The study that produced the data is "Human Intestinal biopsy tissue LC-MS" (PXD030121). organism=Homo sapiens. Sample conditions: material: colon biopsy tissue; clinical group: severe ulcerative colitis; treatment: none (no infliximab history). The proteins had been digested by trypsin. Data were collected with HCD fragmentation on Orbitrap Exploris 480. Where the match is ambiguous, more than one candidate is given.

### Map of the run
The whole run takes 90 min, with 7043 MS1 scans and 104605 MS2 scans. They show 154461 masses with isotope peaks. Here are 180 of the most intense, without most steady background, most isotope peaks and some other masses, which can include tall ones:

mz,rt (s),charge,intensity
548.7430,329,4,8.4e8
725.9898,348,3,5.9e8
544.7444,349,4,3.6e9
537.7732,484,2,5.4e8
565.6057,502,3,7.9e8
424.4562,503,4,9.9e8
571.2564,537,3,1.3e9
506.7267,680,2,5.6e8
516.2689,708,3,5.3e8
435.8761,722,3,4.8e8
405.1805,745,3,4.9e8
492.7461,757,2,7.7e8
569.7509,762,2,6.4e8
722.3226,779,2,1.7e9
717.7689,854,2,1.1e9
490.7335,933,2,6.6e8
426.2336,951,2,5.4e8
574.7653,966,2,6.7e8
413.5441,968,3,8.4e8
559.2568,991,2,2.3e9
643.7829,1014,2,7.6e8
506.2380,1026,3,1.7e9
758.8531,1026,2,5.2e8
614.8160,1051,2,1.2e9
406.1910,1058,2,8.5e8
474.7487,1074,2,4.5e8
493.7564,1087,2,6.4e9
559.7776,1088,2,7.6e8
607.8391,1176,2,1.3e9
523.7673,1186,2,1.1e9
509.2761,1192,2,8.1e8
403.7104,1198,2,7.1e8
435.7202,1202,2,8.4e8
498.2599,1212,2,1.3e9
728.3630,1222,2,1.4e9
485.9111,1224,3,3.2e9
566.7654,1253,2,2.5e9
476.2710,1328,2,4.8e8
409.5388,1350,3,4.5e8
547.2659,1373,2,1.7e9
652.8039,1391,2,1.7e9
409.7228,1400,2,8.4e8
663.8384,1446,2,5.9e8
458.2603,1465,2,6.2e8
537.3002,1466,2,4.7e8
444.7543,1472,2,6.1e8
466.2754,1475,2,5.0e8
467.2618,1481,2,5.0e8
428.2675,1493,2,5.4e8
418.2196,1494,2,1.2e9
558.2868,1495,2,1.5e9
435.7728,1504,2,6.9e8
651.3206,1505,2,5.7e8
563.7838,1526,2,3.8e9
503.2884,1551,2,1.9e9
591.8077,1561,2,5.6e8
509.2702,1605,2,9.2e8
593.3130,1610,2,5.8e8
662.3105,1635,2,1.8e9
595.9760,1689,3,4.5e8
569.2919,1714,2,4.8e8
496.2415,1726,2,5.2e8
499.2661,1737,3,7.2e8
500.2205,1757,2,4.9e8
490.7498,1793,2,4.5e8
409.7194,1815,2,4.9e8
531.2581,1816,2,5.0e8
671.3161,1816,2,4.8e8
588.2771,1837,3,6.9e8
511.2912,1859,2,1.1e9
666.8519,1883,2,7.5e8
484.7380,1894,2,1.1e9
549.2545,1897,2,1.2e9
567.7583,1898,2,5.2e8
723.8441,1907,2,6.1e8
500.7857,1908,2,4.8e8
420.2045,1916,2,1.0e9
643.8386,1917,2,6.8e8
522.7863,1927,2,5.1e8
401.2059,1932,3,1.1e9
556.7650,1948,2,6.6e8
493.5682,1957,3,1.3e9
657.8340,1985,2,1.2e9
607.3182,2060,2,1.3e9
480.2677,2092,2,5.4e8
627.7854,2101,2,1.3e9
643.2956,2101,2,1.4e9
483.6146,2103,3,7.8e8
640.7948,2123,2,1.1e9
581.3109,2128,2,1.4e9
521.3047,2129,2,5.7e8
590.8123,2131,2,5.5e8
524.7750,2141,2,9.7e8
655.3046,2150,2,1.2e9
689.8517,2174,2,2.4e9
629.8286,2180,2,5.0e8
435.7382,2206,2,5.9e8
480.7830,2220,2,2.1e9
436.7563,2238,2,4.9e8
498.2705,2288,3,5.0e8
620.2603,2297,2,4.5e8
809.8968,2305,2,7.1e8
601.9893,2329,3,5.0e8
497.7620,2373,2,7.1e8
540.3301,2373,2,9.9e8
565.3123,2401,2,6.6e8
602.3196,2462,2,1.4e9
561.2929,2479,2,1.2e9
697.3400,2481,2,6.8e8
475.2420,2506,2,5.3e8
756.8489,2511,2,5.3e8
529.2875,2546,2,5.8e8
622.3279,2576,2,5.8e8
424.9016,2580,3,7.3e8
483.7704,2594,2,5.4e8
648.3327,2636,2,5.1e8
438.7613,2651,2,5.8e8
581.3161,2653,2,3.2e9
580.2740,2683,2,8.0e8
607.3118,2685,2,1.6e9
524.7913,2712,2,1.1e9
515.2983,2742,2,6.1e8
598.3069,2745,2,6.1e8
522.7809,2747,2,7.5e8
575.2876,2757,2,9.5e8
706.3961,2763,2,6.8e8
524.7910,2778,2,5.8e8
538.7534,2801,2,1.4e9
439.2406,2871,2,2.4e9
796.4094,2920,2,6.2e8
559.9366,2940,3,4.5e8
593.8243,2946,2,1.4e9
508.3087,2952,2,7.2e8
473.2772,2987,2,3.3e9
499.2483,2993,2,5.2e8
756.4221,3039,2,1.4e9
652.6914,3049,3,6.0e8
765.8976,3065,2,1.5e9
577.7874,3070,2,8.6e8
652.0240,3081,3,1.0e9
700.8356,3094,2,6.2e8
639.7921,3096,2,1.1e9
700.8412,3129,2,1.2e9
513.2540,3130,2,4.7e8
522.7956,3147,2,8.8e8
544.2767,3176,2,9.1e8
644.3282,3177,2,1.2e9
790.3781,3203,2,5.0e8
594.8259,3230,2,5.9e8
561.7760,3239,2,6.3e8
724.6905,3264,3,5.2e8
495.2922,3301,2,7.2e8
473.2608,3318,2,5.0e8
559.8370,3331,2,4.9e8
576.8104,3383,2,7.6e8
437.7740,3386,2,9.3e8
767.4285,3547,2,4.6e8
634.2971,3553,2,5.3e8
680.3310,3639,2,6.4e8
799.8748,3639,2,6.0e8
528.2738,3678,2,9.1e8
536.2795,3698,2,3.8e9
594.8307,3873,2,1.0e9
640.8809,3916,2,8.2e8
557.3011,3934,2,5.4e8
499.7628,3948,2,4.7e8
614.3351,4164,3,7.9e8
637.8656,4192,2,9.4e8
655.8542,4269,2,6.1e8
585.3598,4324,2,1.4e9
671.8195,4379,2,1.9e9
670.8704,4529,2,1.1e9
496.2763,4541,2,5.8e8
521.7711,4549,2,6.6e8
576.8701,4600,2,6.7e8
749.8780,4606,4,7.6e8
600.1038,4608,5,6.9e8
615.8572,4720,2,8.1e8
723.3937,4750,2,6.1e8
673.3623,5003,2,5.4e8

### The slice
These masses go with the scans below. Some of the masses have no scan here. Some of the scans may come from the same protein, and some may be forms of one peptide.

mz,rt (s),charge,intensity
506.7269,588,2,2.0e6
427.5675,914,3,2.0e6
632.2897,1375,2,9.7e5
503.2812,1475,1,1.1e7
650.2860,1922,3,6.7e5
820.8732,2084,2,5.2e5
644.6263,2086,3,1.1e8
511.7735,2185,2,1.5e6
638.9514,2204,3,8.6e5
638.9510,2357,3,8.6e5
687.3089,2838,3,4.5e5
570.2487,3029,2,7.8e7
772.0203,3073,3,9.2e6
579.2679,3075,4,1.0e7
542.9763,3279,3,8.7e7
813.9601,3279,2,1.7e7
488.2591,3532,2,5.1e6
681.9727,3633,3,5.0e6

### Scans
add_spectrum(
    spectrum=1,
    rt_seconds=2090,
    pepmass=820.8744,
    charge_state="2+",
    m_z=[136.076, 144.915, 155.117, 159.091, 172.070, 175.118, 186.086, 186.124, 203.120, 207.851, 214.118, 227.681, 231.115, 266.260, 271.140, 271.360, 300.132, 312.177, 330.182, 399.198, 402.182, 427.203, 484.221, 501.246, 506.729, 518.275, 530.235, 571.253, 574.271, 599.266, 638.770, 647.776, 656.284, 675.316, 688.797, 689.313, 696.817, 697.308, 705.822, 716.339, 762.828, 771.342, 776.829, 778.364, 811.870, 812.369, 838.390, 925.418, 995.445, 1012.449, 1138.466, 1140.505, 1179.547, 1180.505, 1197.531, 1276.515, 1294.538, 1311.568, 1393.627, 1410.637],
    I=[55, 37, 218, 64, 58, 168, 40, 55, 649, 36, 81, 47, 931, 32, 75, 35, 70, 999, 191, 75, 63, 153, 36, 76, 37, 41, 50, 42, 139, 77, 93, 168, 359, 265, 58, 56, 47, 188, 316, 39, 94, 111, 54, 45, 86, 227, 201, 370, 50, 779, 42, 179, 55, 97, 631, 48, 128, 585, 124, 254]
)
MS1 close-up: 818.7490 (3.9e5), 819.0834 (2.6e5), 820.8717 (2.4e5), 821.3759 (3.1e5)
Interpreted peaks:
| m/z | ion |
|---|---|
| 175.118 | y1 +R |
| 312.177 | y2 +H |
| 427.203 | y3 +D |
| 574.271 | y4 +F |
| 675.316 | y5 +T |
| 838.390 | y6 +Y |
| 925.418 | y7 +S |
| 1012.449 | y8 +S |
| 506.729 | y8^2+ |
| 1140.505 | y9 +Q |
| 1197.531 | y10 +G |
| 599.266 | y10^2+ |
| 1311.568 | y11 +N |
| 656.284 | y11^2+ |
| 1410.637 | y12 +V |
| 705.822 | y12^2+ |
| 771.342 | y13^2+ +M |
| 231.115 | b2 +VM |
| 330.182 | b3 +V |
| 501.246 | b5 +NG |
| 716.339 | b7 +QS |
| 1180.505 | y10-NH3 |
| 1294.538 | y11-NH3 |
| 647.776 | y11-NH3^2+ |
| 696.817 | y12-H2O^2+ |
| 697.308 | y12-NH3^2+ |
| 762.828 | y13-NH3^2+ |
| 484.221 | b5-NH3 |
| 203.120 | a2 |
| 811.870 | precursor-H2O^2+ |
| 812.369 | precursor-NH3^2+ |
| 172.070 | internal NG |
| 186.086 | internal GQ |
| 186.124 | internal VN-CO |
| 214.118 | internal VN |
| 271.140 | internal VNG |
| 300.132 | internal NGQ |
| 399.198 | internal VNGQ |
| 402.182 | internal MVNG |
| 136.076 | immonium Y |
Proposed peptide: VMVNGQSSYTFDHR
Assignment confidence: confident

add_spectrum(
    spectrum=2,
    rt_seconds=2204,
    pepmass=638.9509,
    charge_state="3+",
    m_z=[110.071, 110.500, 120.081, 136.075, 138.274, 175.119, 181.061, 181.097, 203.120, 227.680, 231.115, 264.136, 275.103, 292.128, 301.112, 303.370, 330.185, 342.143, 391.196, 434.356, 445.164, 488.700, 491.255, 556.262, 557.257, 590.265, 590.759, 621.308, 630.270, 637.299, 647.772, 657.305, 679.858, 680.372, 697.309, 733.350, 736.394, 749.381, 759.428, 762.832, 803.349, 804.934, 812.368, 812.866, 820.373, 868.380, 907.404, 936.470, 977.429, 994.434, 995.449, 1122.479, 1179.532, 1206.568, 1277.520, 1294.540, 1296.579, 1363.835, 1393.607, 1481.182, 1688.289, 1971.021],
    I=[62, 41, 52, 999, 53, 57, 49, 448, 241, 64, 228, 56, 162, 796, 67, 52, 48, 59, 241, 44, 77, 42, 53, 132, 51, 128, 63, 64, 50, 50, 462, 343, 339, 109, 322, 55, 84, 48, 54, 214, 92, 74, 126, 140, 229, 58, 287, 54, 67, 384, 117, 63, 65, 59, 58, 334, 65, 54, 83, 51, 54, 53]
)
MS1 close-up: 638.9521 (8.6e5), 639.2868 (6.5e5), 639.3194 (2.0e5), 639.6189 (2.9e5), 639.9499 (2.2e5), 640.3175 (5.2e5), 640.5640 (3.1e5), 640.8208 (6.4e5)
Interpreted peaks:
| m/z | ion |
|---|---|
| 175.119 | y1 +R |
| 590.759 | y10^2+ |
| 1294.540 | y11 +N |
| 647.772 | y11^2+ |
| 1393.607 | y12 +V |
| 697.309 | y12^2+ |
| 762.832 | y13^2+ +M |
| 812.368 | y14^2+ +V |
| 292.128 | b2 +YQ |
| 391.196 | b3 +V |
| 621.308 | b5 +MV |
| 556.262 | y4-H2O |
| 557.257 | y4-NH3 |
| 657.305 | y5-H2O |
| 820.373 | y6-H2O |
| 907.404 | y7-H2O |
| 994.434 | y8-H2O |
| 1277.520 | y11-NH3 |
| 803.349 | y14-H2O^2+ |
| 275.103 | b2-NH3 |
| 264.136 | a2 |
| 203.120 | internal VM-CO |
| 231.115 | internal VM |
| 330.185 | internal VMV |
| 110.071 | immonium H |
| 120.081 | immonium F |
| 136.075 | immonium Y |
| 812.866 | y14^2+ isotope |
Proposed peptide: YQVMVNGQ(-17.03)SSYTFDHR
Assignment confidence: unlikely
Competing matches: YQVMVN(-17.03)GQSSYTFDHR [unlikely]

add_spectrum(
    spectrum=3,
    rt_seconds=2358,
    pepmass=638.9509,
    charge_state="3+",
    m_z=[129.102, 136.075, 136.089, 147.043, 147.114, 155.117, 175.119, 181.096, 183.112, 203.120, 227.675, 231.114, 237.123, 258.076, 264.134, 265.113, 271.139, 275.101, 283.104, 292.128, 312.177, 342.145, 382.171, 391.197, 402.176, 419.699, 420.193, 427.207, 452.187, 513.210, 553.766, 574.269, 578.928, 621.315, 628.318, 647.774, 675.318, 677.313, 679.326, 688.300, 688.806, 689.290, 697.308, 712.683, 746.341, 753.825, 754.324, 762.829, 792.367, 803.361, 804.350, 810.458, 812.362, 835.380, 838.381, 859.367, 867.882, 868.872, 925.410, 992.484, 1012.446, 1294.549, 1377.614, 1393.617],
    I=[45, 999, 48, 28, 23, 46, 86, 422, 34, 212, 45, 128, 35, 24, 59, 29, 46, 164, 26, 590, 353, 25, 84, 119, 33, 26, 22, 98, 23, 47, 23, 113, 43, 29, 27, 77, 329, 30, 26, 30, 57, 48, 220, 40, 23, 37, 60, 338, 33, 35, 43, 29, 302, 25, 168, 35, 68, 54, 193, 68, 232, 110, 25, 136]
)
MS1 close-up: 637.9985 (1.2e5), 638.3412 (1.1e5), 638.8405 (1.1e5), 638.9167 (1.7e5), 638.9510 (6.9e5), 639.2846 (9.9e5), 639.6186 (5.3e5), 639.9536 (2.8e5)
Relative to scan 1, this peptide measures about 274.10 Da heavier. Shared peaks include that scan's y1, y2, y3, y4, y5, y6, y7 and y8.
Interpreted peaks:
| m/z | ion |
|---|---|
| 175.119 | y1 +R |
| 312.177 | y2 +H |
| 427.207 | y3 +D |
| 574.269 | y4 +F |
| 675.318 | y5 +T |
| 838.381 | y6 +Y |
| 419.699 | y6^2+ |
| 925.410 | y7 +S |
| 1012.446 | y8 +S |
| 1294.549 | y11 +NGQ(-17.03) |
| 647.774 | y11^2+ |
| 1393.617 | y12 +V |
| 697.308 | y12^2+ |
| 762.829 | y13^2+ +M |
| 812.362 | y14^2+ +V |
| 292.128 | b2 +YQ |
| 391.197 | b3 +V |
| 792.367 | b7 |
| 688.300 | y12-H2O^2+ |
| 753.825 | y13-H2O^2+ |
| 754.324 | y13-NH3^2+ |
| 803.361 | y14-H2O^2+ |
| 867.882 | y15-NH3^2+ |
| 275.101 | b2-NH3 |
| 264.134 | a2 |
| 203.120 | internal VM-CO |
| 231.114 | internal VM |
| 271.139 | internal VNG |
| 283.104 | internal NGQ(-17.03) |
| 382.171 | internal VNGQ(-17.03) |
| 402.176 | internal MVNG |
| 136.075 | immonium Y |
Proposed peptide: YQVMVNGQ(-17.03)SSYTFDHR
Assignment confidence: possible
Competing matches: YQVMVN(-17.03)GQSSYTFDHR [unlikely]

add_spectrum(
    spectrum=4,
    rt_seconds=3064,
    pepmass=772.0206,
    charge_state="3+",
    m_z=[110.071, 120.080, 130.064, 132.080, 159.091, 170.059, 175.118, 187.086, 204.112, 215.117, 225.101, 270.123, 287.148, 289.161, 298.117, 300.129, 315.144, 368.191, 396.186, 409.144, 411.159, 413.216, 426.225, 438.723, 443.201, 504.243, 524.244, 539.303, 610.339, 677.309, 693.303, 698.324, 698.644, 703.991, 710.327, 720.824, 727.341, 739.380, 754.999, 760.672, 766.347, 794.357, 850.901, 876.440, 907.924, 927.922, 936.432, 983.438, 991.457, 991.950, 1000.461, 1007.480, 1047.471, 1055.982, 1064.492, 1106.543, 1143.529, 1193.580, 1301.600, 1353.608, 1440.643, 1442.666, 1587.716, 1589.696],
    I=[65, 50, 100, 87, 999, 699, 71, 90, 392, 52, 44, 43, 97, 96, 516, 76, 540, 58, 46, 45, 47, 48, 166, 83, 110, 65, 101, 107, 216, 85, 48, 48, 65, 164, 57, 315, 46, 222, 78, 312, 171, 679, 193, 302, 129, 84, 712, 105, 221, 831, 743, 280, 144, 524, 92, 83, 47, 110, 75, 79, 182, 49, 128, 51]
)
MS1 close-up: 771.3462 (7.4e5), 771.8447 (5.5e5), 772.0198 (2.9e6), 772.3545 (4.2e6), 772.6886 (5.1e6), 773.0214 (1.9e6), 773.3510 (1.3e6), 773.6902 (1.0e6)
Interpreted peaks:
| m/z | ion |
|---|---|
| 175.118 | y1 +R |
| 289.161 | y2 +N |
| 539.303 | y4 +LH |
| 610.339 | y5 +A |
| 739.380 | y6 +E |
| 876.440 | y7 +H |
| 438.723 | y7^2+ |
| 1007.480 | y8 +M |
| 504.243 | y8^2+ |
| 1106.543 | y9 +V |
| 1193.580 | y10 +S |
| 1353.608 | y11 +C(+57.02) |
| 677.309 | y11^2+ |
| 1440.643 | y12 +S |
| 720.824 | y12^2+ |
| 1587.716 | y13 +F |
| 794.357 | y13^2+ |
| 850.901 | y14^2+ +I |
| 907.924 | y15^2+ +N |
| 936.432 | y16^2+ +G |
| 1000.461 | y17^2+ +Q |
| 1064.492 | y18^2+ +Q |
| 315.144 | b2 +WQ |
| 443.201 | b3 +Q |
| 927.922 | y16-NH3^2+ |
| 991.457 | y17-H2O^2+ |
| 991.950 | y17-NH3^2+ |
| 1055.982 | y18-NH3^2+ |
| 298.117 | b2-NH3 |
| 710.327 | b6-NH3 |
| 287.148 | a2 |
| 766.347 | precursor-NH3^3+ |
| 300.129 | internal QGN |
| 413.216 | internal QGNI |
| 110.071 | immonium H |
| 120.080 | immonium F |
| 159.091 | immonium W |
Proposed peptide: WQQGNIFSC(+57.02)SVMHEALHNR
Assignment confidence: confident

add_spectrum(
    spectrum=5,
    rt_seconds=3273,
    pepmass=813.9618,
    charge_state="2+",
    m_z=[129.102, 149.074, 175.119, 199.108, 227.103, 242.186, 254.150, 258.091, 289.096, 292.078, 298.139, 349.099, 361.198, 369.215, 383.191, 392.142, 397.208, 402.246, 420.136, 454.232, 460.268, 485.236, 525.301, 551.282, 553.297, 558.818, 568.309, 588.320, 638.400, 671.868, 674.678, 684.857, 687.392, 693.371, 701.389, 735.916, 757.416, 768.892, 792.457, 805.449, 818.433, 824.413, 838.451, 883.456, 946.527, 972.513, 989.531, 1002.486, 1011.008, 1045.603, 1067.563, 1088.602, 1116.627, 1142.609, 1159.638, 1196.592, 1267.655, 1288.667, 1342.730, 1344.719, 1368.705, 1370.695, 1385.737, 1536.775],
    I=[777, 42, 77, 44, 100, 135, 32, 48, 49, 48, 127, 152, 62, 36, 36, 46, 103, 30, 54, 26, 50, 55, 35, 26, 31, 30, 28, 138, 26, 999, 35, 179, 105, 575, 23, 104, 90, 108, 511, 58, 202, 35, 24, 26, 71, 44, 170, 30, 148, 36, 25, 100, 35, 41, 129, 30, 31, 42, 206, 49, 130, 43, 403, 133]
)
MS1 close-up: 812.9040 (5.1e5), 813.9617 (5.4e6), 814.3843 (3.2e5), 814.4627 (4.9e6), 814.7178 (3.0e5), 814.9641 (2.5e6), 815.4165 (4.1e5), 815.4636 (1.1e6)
Interpreted peaks:
| m/z | ion |
|---|---|
| 175.119 | y1 +R |
| 361.198 | y2 +W |
| 460.268 | y3 +V |
| 588.320 | y4 +Q |
| 687.392 | y5 +V |
| 818.433 | y6 +M |
| 989.531 | y7 +K(+43.01) |
| 1088.602 | y8 +V |
| 1159.638 | y9 +A |
| 1385.737 | y11 +PE |
| 693.371 | y11^2+ |
| 757.416 | y12^2+ +K |
| 242.186 | b2 +IK |
| 972.513 | y7-NH3 |
| 1142.609 | y9-NH3 |
| 1368.705 | y11-NH3 |
| 684.857 | y11-NH3^2+ |
| 792.457 | b7-NH3 |
| 805.449 | precursor-NH3^2+ |
| 199.108 | internal PE-CO |
| 227.103 | internal PE |
| 298.139 | internal PEA |
| 397.208 | internal PEAV |
| 568.309 | internal PEAVK(+43.01) |
Proposed peptide: IKPEAVK(+43.01)MVQVWR
Assignment confidence: probable

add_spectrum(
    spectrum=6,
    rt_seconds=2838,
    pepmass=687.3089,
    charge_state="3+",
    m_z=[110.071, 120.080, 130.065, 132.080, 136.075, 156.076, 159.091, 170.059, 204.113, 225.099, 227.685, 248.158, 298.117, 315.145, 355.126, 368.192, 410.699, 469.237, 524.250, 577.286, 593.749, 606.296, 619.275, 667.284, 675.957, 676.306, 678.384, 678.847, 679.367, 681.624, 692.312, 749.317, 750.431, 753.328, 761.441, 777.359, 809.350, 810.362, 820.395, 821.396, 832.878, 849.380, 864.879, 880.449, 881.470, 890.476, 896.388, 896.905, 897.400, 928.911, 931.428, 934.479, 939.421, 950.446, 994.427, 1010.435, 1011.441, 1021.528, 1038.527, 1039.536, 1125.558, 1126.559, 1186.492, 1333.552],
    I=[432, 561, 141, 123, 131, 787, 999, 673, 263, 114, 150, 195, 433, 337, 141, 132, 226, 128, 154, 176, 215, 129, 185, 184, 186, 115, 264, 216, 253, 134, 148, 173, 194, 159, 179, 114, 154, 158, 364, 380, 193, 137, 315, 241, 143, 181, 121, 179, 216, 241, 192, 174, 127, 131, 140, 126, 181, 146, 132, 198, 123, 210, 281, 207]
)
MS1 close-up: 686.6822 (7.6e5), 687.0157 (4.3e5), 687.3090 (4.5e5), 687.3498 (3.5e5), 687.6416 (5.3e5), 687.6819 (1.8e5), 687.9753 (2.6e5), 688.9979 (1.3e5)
Relative to scan 4, the neutral mass is about 254.14 Da lighter. The peaks in common include scan 4's b2. Shifted by that mass, divided by the ion's charge: that scan's y8 to 753.328 (y6 here), y12 to 1186.492 (y10 here), y12^2+ to 593.749 (y10^2+ here), y13 to 1333.552 (y11 here), y13^2+ to 667.284 (y11^2+ here).
Interpreted peaks:
| m/z | ion |
|---|---|
| 156.076 | y1 +H |
| 469.237 | y4 +EAL |
| 606.296 | y5 +H |
| 753.328 | y6 +M(+15.99) |
| 939.421 | y8 +SV |
| 1186.492 | y10 +SC(+57.02) |
| 593.749 | y10^2+ |
| 1333.552 | y11 +F |
| 667.284 | y11^2+ |
| 809.350 | y14^2+ +GNI |
| 315.145 | b2 +WQ |
| 896.388 | b15^2+ |
| 777.359 | y14-CH4SO^2+ |
| 864.879 | y15-NH3^2+ |
| 928.911 | y16-NH3^2+ |
| 298.117 | b2-NH3 |
| 681.624 | precursor-NH3^3+ |
| 110.071 | immonium H |
| 120.080 | immonium F |
| 159.091 | immonium W |
Proposed peptide: WQQGNIFSC(+57.02)SVM(+15.99)HEALH
Assignment confidence: confident

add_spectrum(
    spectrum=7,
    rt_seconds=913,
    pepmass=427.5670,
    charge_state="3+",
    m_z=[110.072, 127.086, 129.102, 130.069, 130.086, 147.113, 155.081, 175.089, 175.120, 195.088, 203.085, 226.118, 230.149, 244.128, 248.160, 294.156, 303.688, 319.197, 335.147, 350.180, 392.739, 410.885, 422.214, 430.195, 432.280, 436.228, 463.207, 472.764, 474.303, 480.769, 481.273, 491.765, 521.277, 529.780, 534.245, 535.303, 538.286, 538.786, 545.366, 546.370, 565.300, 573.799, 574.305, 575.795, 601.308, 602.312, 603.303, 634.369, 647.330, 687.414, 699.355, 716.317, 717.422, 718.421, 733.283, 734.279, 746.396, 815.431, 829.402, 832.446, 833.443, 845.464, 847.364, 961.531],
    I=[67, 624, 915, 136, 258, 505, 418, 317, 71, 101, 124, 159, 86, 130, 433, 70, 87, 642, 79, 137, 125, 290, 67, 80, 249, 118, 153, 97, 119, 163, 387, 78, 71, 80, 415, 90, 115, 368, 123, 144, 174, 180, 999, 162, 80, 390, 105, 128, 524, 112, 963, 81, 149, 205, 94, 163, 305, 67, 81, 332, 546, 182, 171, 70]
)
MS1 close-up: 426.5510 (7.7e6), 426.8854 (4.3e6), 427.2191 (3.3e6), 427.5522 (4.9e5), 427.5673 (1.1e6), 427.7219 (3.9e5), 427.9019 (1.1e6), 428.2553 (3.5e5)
Interpreted peaks:
| m/z | ion |
|---|---|
| 175.120 | y1 +R |
| 335.147 | y2 +C(+57.02) |
| 463.207 | y3 +Q |
| 534.245 | y4 +A |
| 647.330 | y5 +L |
| 746.396 | y6 +V |
| 845.464 | y7 +V |
| 491.765 | y8^2+ +H |
| 436.228 | b4 |
| 535.303 | b5 +V |
| 634.369 | b6 +V |
| 575.795 | y10-NH3^2+ |
| 110.072 | immonium H |
Proposed peptide: LQGHVVLAQC(+57.02)R
Assignment confidence: confident
Apparently also in the isolation window: MADKDGDLIATK/3 at m/z 426.55, with y1 147.113, b2 203.085, y2 248.160, y3 319.197, y4 432.280, y5 545.366, b7 733.283, y8 832.446

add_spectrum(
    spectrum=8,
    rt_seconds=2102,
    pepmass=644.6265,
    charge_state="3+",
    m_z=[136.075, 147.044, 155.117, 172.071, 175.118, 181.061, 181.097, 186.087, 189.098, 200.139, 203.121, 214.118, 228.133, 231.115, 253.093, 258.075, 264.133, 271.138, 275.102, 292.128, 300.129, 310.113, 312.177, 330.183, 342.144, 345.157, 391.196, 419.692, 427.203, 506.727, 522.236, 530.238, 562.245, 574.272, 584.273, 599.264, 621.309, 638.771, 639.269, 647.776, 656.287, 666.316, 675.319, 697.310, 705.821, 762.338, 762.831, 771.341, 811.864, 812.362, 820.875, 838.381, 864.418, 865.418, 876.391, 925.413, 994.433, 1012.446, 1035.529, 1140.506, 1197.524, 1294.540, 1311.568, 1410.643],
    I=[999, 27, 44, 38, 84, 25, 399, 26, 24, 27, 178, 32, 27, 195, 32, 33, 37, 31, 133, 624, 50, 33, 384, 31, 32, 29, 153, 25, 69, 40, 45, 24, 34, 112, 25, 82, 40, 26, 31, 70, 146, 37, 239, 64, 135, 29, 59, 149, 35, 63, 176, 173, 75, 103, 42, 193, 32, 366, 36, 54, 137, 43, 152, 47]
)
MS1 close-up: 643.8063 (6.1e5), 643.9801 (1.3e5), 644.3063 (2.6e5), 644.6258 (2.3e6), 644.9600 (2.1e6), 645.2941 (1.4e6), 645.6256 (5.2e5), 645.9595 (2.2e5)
Relative to scan 1, the neutral mass is about 291.12 Da heavier. Shared peaks include scan 1's y9, y10, y10^2+, y11, y11^2+, y12, y12^2+ and y13^2+. Moved by the same mass: that scan's b2 to 522.236 (b4 here), b3 to 621.309 (b5 here).
Interpreted peaks:
| m/z | ion |
|---|---|
| 175.118 | y1 +R |
| 312.177 | y2 +H |
| 427.203 | y3 +D |
| 574.272 | y4 +F |
| 675.319 | y5 +T |
| 838.381 | y6 +Y |
| 419.692 | y6^2+ |
| 925.413 | y7 +S |
| 1012.446 | y8 +S |
| 506.727 | y8^2+ |
| 1140.506 | y9 +Q |
| 1197.524 | y10 +G |
| 599.264 | y10^2+ |
| 1311.568 | y11 +N |
| 656.287 | y11^2+ |
| 1410.643 | y12 +V |
| 705.821 | y12^2+ |
| 771.341 | y13^2+ +M |
| 820.875 | y14^2+ +V |
| 292.128 | b2 +YQ |
| 391.196 | b3 +V |
| 522.236 | b4 +M |
| 621.309 | b5 +V |
| 994.433 | y8-H2O |
| 562.245 | y9-NH3^2+ |
| 1294.540 | y11-NH3 |
| 647.776 | y11-NH3^2+ |
| 697.310 | y12-NH3^2+ |
| 762.338 | y13-H2O^2+ |
| 762.831 | y13-NH3^2+ |
| 811.864 | y14-H2O^2+ |
| 812.362 | y14-NH3^2+ |
| 876.391 | y15-NH3^2+ |
| 275.102 | b2-NH3 |
| 264.133 | a2 |
| 172.071 | internal NG |
| 186.087 | internal GQ |
| 200.139 | internal QV-CO |
| 203.121 | internal VM-CO |
| 214.118 | internal VN |
| 228.133 | internal QV |
| 231.115 | internal VM |
| 253.093 | internal DH |
| 271.138 | internal VNG |
| 300.129 | internal NGQ |
| 330.183 | internal VMV |
| 345.157 | internal MVN |
| 136.075 | immonium Y |
Proposed peptide: YQVMVNGQSSYTFDHR
Assignment confidence: confident

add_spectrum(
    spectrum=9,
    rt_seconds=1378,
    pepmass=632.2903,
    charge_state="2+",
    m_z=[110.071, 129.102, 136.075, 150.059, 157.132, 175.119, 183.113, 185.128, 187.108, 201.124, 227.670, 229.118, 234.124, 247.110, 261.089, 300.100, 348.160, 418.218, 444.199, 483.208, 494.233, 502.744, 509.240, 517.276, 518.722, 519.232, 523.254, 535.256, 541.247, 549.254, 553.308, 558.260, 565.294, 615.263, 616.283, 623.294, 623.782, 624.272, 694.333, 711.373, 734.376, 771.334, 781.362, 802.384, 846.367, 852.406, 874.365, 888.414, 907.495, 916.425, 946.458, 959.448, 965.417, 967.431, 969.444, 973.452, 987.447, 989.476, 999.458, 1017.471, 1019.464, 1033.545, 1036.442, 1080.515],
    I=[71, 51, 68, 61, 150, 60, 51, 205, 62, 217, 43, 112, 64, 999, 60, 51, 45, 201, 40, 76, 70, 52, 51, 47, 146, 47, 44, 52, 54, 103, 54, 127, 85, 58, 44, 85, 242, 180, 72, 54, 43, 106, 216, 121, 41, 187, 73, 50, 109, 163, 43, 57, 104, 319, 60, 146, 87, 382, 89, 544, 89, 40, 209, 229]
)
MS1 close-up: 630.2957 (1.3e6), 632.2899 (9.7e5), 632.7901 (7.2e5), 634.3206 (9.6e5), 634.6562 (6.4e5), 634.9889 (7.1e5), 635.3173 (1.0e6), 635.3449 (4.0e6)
Interpreted peaks:
| m/z | ion |
|---|---|
| 150.059 | y1 +M |
| 247.110 | y2 +P |
| 348.160 | y3 +T |
| 846.367 | y8 |
| 418.218 | b3 +NFR |
| 802.384 | b7 |
| 916.425 | b8 +N |
| 1017.471 | b9 +T |
| 509.240 | b9^2+ |
| 999.458 | b9-H2O |
| 549.254 | b10-NH3^2+ |
| 234.124 | a2 |
| 989.476 | a9 |
| 623.294 | precursor-H2O^2+ |
| 623.782 | precursor-NH3^2+ |
Proposed peptide: NFRPGTENTPM
Assignment confidence: confident

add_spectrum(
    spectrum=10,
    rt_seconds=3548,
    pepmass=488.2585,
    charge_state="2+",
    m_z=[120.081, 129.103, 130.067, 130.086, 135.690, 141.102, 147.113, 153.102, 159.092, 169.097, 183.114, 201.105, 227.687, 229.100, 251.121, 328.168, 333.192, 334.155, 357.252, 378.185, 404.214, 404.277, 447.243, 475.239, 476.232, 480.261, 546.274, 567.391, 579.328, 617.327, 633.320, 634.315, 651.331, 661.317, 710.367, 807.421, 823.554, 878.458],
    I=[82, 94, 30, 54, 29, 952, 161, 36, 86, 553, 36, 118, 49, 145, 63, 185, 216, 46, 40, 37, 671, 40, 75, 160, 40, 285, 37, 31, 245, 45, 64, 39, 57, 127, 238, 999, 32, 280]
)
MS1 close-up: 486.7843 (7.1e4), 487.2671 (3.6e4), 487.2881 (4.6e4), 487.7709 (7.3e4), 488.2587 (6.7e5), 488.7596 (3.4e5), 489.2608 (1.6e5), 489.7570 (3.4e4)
Interpreted peaks:
| m/z | ion |
|---|---|
| 147.113 | y1 +K |
| 333.192 | y2 +W |
| 480.261 | y3 +F |
| 579.328 | y4 +V |
| 710.367 | y5 +M |
| 807.421 | y6 +P |
| 404.214 | y6^2+ |
| 878.458 | y7 +A |
| 169.097 | b2 +PA |
| 129.103 | y1-H2O |
| 130.086 | y1-NH3 |
| 141.102 | a2 |
| 201.105 | internal PM-CO |
| 229.100 | internal PM |
| 328.168 | internal PMV |
| 334.155 | internal FW |
| 378.185 | internal MVF |
| 475.239 | internal PMVF |
| 661.317 | internal PMVFW |
| 120.081 | immonium F |
| 159.092 | immonium W |
Proposed peptide: PAPMVFWK
Assignment confidence: confident

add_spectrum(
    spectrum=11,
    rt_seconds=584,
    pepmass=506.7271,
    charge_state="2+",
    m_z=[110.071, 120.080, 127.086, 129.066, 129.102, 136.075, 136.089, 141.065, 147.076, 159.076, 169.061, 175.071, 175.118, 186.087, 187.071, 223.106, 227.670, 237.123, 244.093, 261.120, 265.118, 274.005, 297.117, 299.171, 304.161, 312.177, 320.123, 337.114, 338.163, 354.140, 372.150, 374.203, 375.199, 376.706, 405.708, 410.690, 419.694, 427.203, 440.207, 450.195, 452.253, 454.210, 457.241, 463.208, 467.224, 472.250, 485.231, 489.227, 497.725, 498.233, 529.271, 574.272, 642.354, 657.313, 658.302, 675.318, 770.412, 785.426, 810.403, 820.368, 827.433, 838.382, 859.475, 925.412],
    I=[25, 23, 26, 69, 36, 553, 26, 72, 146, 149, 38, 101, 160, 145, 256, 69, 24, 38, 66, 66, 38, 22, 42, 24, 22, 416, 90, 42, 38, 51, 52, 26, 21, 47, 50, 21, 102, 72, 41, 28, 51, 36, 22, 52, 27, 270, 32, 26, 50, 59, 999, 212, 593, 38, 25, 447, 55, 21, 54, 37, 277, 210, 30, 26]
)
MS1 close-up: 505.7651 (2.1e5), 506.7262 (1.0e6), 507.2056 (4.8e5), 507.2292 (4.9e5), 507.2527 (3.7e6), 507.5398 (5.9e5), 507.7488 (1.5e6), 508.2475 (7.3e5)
Relative to scan 1, this peptide measures about 628.29 Da lighter. Shared peaks include that scan's y1, y2, y3, y4, y5, y6 and y7.
Interpreted peaks:
| m/z | ion |
|---|---|
| 175.118 | y1 +R |
| 312.177 | y2 +H |
| 427.203 | y3 +D |
| 574.272 | y4 +F |
| 675.318 | y5 +T |
| 338.163 | y5^2+ |
| 838.382 | y6 +Y |
| 419.694 | y6^2+ |
| 925.412 | y7 +S |
| 463.208 | y7^2+ |
| 175.071 | b2 +SS |
| 657.313 | y5-H2O |
| 820.368 | y6-H2O |
| 410.690 | y6-H2O^2+ |
| 320.123 | b3-H2O |
| 147.076 | a2 |
| 497.725 | precursor-H2O^2+ |
| 237.123 | internal YT-CO |
| 265.118 | internal YT |
| 110.071 | immonium H |
| 120.080 | immonium F |
| 136.075 | immonium Y |
Proposed peptide: SSYTFDHR
Assignment confidence: confident

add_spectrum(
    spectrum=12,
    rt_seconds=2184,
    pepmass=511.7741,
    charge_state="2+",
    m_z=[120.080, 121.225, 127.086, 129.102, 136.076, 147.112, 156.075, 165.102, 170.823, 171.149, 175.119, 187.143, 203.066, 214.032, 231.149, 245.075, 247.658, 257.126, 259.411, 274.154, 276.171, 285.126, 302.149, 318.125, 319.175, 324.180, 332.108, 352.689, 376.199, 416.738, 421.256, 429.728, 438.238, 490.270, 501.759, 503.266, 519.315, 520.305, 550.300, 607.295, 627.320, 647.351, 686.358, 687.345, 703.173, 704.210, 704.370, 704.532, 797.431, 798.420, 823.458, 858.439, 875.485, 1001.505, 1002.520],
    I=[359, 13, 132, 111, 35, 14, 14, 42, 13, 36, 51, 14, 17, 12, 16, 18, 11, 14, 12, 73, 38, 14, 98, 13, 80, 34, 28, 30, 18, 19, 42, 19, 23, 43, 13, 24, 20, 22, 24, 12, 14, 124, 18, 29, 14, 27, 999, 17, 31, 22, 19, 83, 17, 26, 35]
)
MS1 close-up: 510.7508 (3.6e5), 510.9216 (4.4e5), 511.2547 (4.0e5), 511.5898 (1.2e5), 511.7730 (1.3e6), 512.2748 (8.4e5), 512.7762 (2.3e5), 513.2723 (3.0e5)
Interpreted peaks:
| m/z | ion |
|---|---|
| 175.119 | y1 +R |
| 421.256 | y3 +FV |
| 550.300 | y4 +E |
| 647.351 | y5 +P |
| 324.180 | y5^2+ |
| 704.370 | y6 +G |
| 352.689 | y6^2+ |
| 875.485 | y7 +K(+43.01) |
| 438.238 | y7^2+ |
| 319.175 | b2 +FK(+43.01) |
| 376.199 | b3 +G |
| 686.358 | y6-H2O |
| 687.345 | y6-NH3 |
| 858.439 | y7-NH3 |
| 429.728 | y7-NH3^2+ |
| 302.149 | b2-NH3 |
| 503.266 | precursor-NH3^2+ |
| 120.080 | immonium F |
Proposed peptide: FK(+43.01)GPEFVR
Assignment confidence: probable

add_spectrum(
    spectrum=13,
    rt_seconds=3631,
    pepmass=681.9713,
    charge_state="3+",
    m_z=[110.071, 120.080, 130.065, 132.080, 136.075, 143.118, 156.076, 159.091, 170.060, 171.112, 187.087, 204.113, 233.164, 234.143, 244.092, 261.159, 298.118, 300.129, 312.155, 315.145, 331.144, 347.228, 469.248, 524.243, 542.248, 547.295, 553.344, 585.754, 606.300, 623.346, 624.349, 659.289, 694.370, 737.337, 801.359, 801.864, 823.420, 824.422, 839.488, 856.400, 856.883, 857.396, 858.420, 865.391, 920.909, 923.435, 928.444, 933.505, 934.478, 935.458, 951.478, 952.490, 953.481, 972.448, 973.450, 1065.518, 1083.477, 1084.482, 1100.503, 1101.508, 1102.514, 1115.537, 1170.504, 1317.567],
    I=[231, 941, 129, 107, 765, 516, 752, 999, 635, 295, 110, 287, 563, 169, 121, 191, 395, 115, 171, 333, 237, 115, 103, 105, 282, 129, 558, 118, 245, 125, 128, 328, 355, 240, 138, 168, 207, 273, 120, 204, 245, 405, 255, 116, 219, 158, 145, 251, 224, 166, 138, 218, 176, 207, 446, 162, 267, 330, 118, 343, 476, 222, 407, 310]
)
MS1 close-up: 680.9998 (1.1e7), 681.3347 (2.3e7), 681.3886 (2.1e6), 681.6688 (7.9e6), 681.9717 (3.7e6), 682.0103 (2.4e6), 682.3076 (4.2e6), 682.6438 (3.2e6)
Compared with scan 6, the neutral mass is about 16.01 Da lighter. Shared peaks include that scan's b2, y1, y4 and y5. Shifted by that mass, divided by the ion's charge: that scan's y10 to 1170.504, y10^2+ to 585.754, y11 to 1317.567, y11^2+ to 659.289, y14^2+ to 801.359.
Interpreted peaks:
| m/z | ion |
|---|---|
| 156.076 | y1 +H |
| 469.248 | y4 +EAL |
| 606.300 | y5 +H |
| 737.337 | y6 +M |
| 923.435 | y8 +SV |
| 1083.477 | y9 +C(+57.02) |
| 1170.504 | y10 +S |
| 585.754 | y10^2+ |
| 1317.567 | y11 +F |
| 659.289 | y11^2+ |
| 801.359 | y14^2+ +GNI |
| 865.391 | y15^2+ +Q |
| 315.145 | b2 +WQ |
| 856.883 | y15-NH3^2+ |
| 920.909 | y16-NH3^2+ |
| 298.118 | b2-NH3 |
| 856.400 | b7-H2O |
| 857.396 | b7-NH3 |
| 233.164 | internal IF-CO |
| 261.159 | internal IF |
| 300.129 | internal QGN |
| 110.071 | immonium H |
| 120.080 | immonium F |
| 159.091 | immonium W |
| 801.864 | y14^2+ isotope |
| 1084.482 | y9 isotope |
Proposed peptide: WQQGNIFSC(+57.02)SVMHEALH
Assignment confidence: confident

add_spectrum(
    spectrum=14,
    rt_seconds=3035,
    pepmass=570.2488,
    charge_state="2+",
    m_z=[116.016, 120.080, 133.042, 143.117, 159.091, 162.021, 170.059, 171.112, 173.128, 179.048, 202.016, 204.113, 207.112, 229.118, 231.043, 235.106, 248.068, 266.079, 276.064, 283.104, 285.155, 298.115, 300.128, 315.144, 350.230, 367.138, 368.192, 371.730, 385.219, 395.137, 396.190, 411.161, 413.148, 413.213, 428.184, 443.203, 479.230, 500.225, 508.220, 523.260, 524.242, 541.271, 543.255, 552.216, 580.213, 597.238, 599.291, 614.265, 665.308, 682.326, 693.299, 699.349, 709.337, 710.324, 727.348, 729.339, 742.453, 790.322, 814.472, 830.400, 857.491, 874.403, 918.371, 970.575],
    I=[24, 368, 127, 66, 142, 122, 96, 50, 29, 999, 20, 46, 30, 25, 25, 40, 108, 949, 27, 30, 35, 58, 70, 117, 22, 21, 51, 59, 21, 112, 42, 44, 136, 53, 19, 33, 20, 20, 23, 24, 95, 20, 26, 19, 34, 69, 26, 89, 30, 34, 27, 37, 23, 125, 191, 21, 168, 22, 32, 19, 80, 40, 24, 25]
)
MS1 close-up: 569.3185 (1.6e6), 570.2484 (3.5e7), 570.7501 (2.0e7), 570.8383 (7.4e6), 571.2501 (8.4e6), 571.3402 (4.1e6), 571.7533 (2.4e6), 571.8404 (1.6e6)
Against scan 4, the neutral mass is about 1174.56 Da lighter. Recurring here: scan 4's b2 and b3. Shifted by that mass: that scan's y11 to 179.048 (y1 here), y12 to 266.079 (y2 here).
Interpreted peaks:
| m/z | ion |
|---|---|
| 179.048 | y1 +C(+57.02) |
| 266.079 | y2 +S |
| 413.148 | y3 +F |
| 315.144 | b2 +WQ |
| 443.203 | b3 +Q |
| 500.225 | b4 +G |
| 614.265 | b5 +N |
| 727.348 | b6 +I |
| 248.068 | y2-H2O |
| 395.137 | y3-H2O |
| 508.220 | y4-H2O |
| 298.115 | b2-NH3 |
| 597.238 | b5-NH3 |
| 709.337 | b6-H2O |
| 710.324 | b6-NH3 |
| 207.112 | internal FS-CO |
| 235.106 | internal FS |
| 285.155 | internal GNI |
| 300.128 | internal QGN |
| 413.213 | internal QGNI |
| 428.184 | internal QQGN |
| 120.080 | immonium F |
| 133.042 | immonium C(cam) |
| 159.091 | immonium W |
Proposed peptide: WQQGNIFSC(+57.02)
Assignment confidence: confident

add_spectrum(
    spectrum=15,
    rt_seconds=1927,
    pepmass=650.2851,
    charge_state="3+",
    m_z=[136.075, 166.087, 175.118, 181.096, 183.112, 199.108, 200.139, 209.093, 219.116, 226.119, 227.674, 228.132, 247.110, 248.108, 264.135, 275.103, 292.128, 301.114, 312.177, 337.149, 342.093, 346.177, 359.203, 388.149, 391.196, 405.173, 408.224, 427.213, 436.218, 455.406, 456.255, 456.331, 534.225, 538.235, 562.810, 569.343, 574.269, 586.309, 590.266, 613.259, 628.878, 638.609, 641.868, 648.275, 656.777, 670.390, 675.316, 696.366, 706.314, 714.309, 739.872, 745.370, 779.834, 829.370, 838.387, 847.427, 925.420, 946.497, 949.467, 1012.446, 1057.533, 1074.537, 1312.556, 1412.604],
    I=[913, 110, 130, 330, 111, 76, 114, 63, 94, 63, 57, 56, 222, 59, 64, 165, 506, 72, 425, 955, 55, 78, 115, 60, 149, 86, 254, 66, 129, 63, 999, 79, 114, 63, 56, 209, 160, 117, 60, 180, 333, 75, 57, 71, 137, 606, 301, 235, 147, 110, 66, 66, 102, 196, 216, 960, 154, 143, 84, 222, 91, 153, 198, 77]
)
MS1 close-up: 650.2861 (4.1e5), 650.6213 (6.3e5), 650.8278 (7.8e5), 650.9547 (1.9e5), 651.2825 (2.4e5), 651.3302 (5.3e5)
Relative to scan 8, this peptide measures about 16.98 Da heavier. Recurring here: scan 8's y1, y2, y3, y4, y5, y6, y7 and y8. Shifted by that mass, divided by the ion's charge: that scan's y13^2+ to 779.834, y14^2+ to 829.370.
Interpreted peaks:
| m/z | ion |
|---|---|
| 175.118 | y1 +R |
| 312.177 | y2 +H |
| 427.213 | y3 +D |
| 574.269 | y4 +F |
| 675.316 | y5 +T |
| 838.387 | y6 +Y |
| 925.420 | y7 +S |
| 1012.446 | y8 +S |
| 1312.556 | y11 +N(+0.98)GQ |
| 656.777 | y11^2+ |
| 706.314 | y12^2+ +V |
| 779.834 | y13^2+ +M(+15.99) |
| 829.370 | y14^2+ +V |
| 292.128 | b2 +YQ |
| 391.196 | b3 +V |
| 538.235 | b4 +M(+15.99) |
| 590.266 | y10-H2O^2+ |
| 648.275 | y11-NH3^2+ |
| 275.103 | b2-NH3 |
| 264.135 | a2 |
| 301.114 | internal N(+0.98)GQ |
| 346.177 | internal VM(+15.99)V |
| 388.149 | internal N(+0.98)GQS |
| 136.075 | immonium Y |
Proposed peptide: YQVM(+15.99)VN(+0.98)GQSSYTFDHR
Assignment confidence: probable

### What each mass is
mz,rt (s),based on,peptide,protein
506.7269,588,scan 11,SSYTFDHR,CLC
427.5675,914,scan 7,LQGHVVLAQC(+57.02)R,SCLY
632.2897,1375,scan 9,NFRPGTENTPM,SCLY
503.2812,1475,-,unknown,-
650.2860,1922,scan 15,YQVM(+15.99)VN(+0.98)GQSSYTFDHR,CLC
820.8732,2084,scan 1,VMVNGQSSYTFDHR,CLC
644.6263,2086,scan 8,YQVMVNGQSSYTFDHR,CLC
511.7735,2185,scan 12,FK(+43.01)GPEFVR,SRRT
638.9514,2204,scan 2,YQVMVNGQ(-17.03)SSYTFDHR (only a guess),"CLC, if the peptide is right"
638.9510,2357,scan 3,YQVMVNGQ(-17.03)SSYTFDHR (uncertain),"CLC, if the peptide is right"
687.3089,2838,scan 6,WQQGNIFSC(+57.02)SVM(+15.99)HEALH,IGHG3
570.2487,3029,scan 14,WQQGNIFSC(+57.02),IGHG3
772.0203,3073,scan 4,WQQGNIFSC(+57.02)SVMHEALHNR,IGHG3
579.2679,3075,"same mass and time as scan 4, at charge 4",WQQGNIFSC(+57.02)SVMHEALHNR,IGHG3
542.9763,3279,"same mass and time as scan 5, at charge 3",IKPEAVK(+43.01)MVQVWR,CLC
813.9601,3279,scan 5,IKPEAVK(+43.01)MVQVWR,CLC
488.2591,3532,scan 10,PAPMVFWK,CD200
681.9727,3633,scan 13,WQQGNIFSC(+57.02)SVMHEALH,IGHG3

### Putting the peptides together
- Scans 1, 5, 8, 11 and 15: 4 peptides of Galectin-10 (CLC, Q05315). These scans cover residues 100-128 of its 142 residues. Scans 2 and 3 may belong here too.
- Scans 4, 6, 13 and 14: 3 peptides of Immunoglobulin heavy constant gamma 3 (IGHG3, P01860). These scans cover residues 347-365 of its 446 residues.
- Scans 7 and 9: 2 peptides of Selenocysteine lyase (SCLY, Q96I15). These scans cover residues 291-301 and 368-378 of its 445 residues.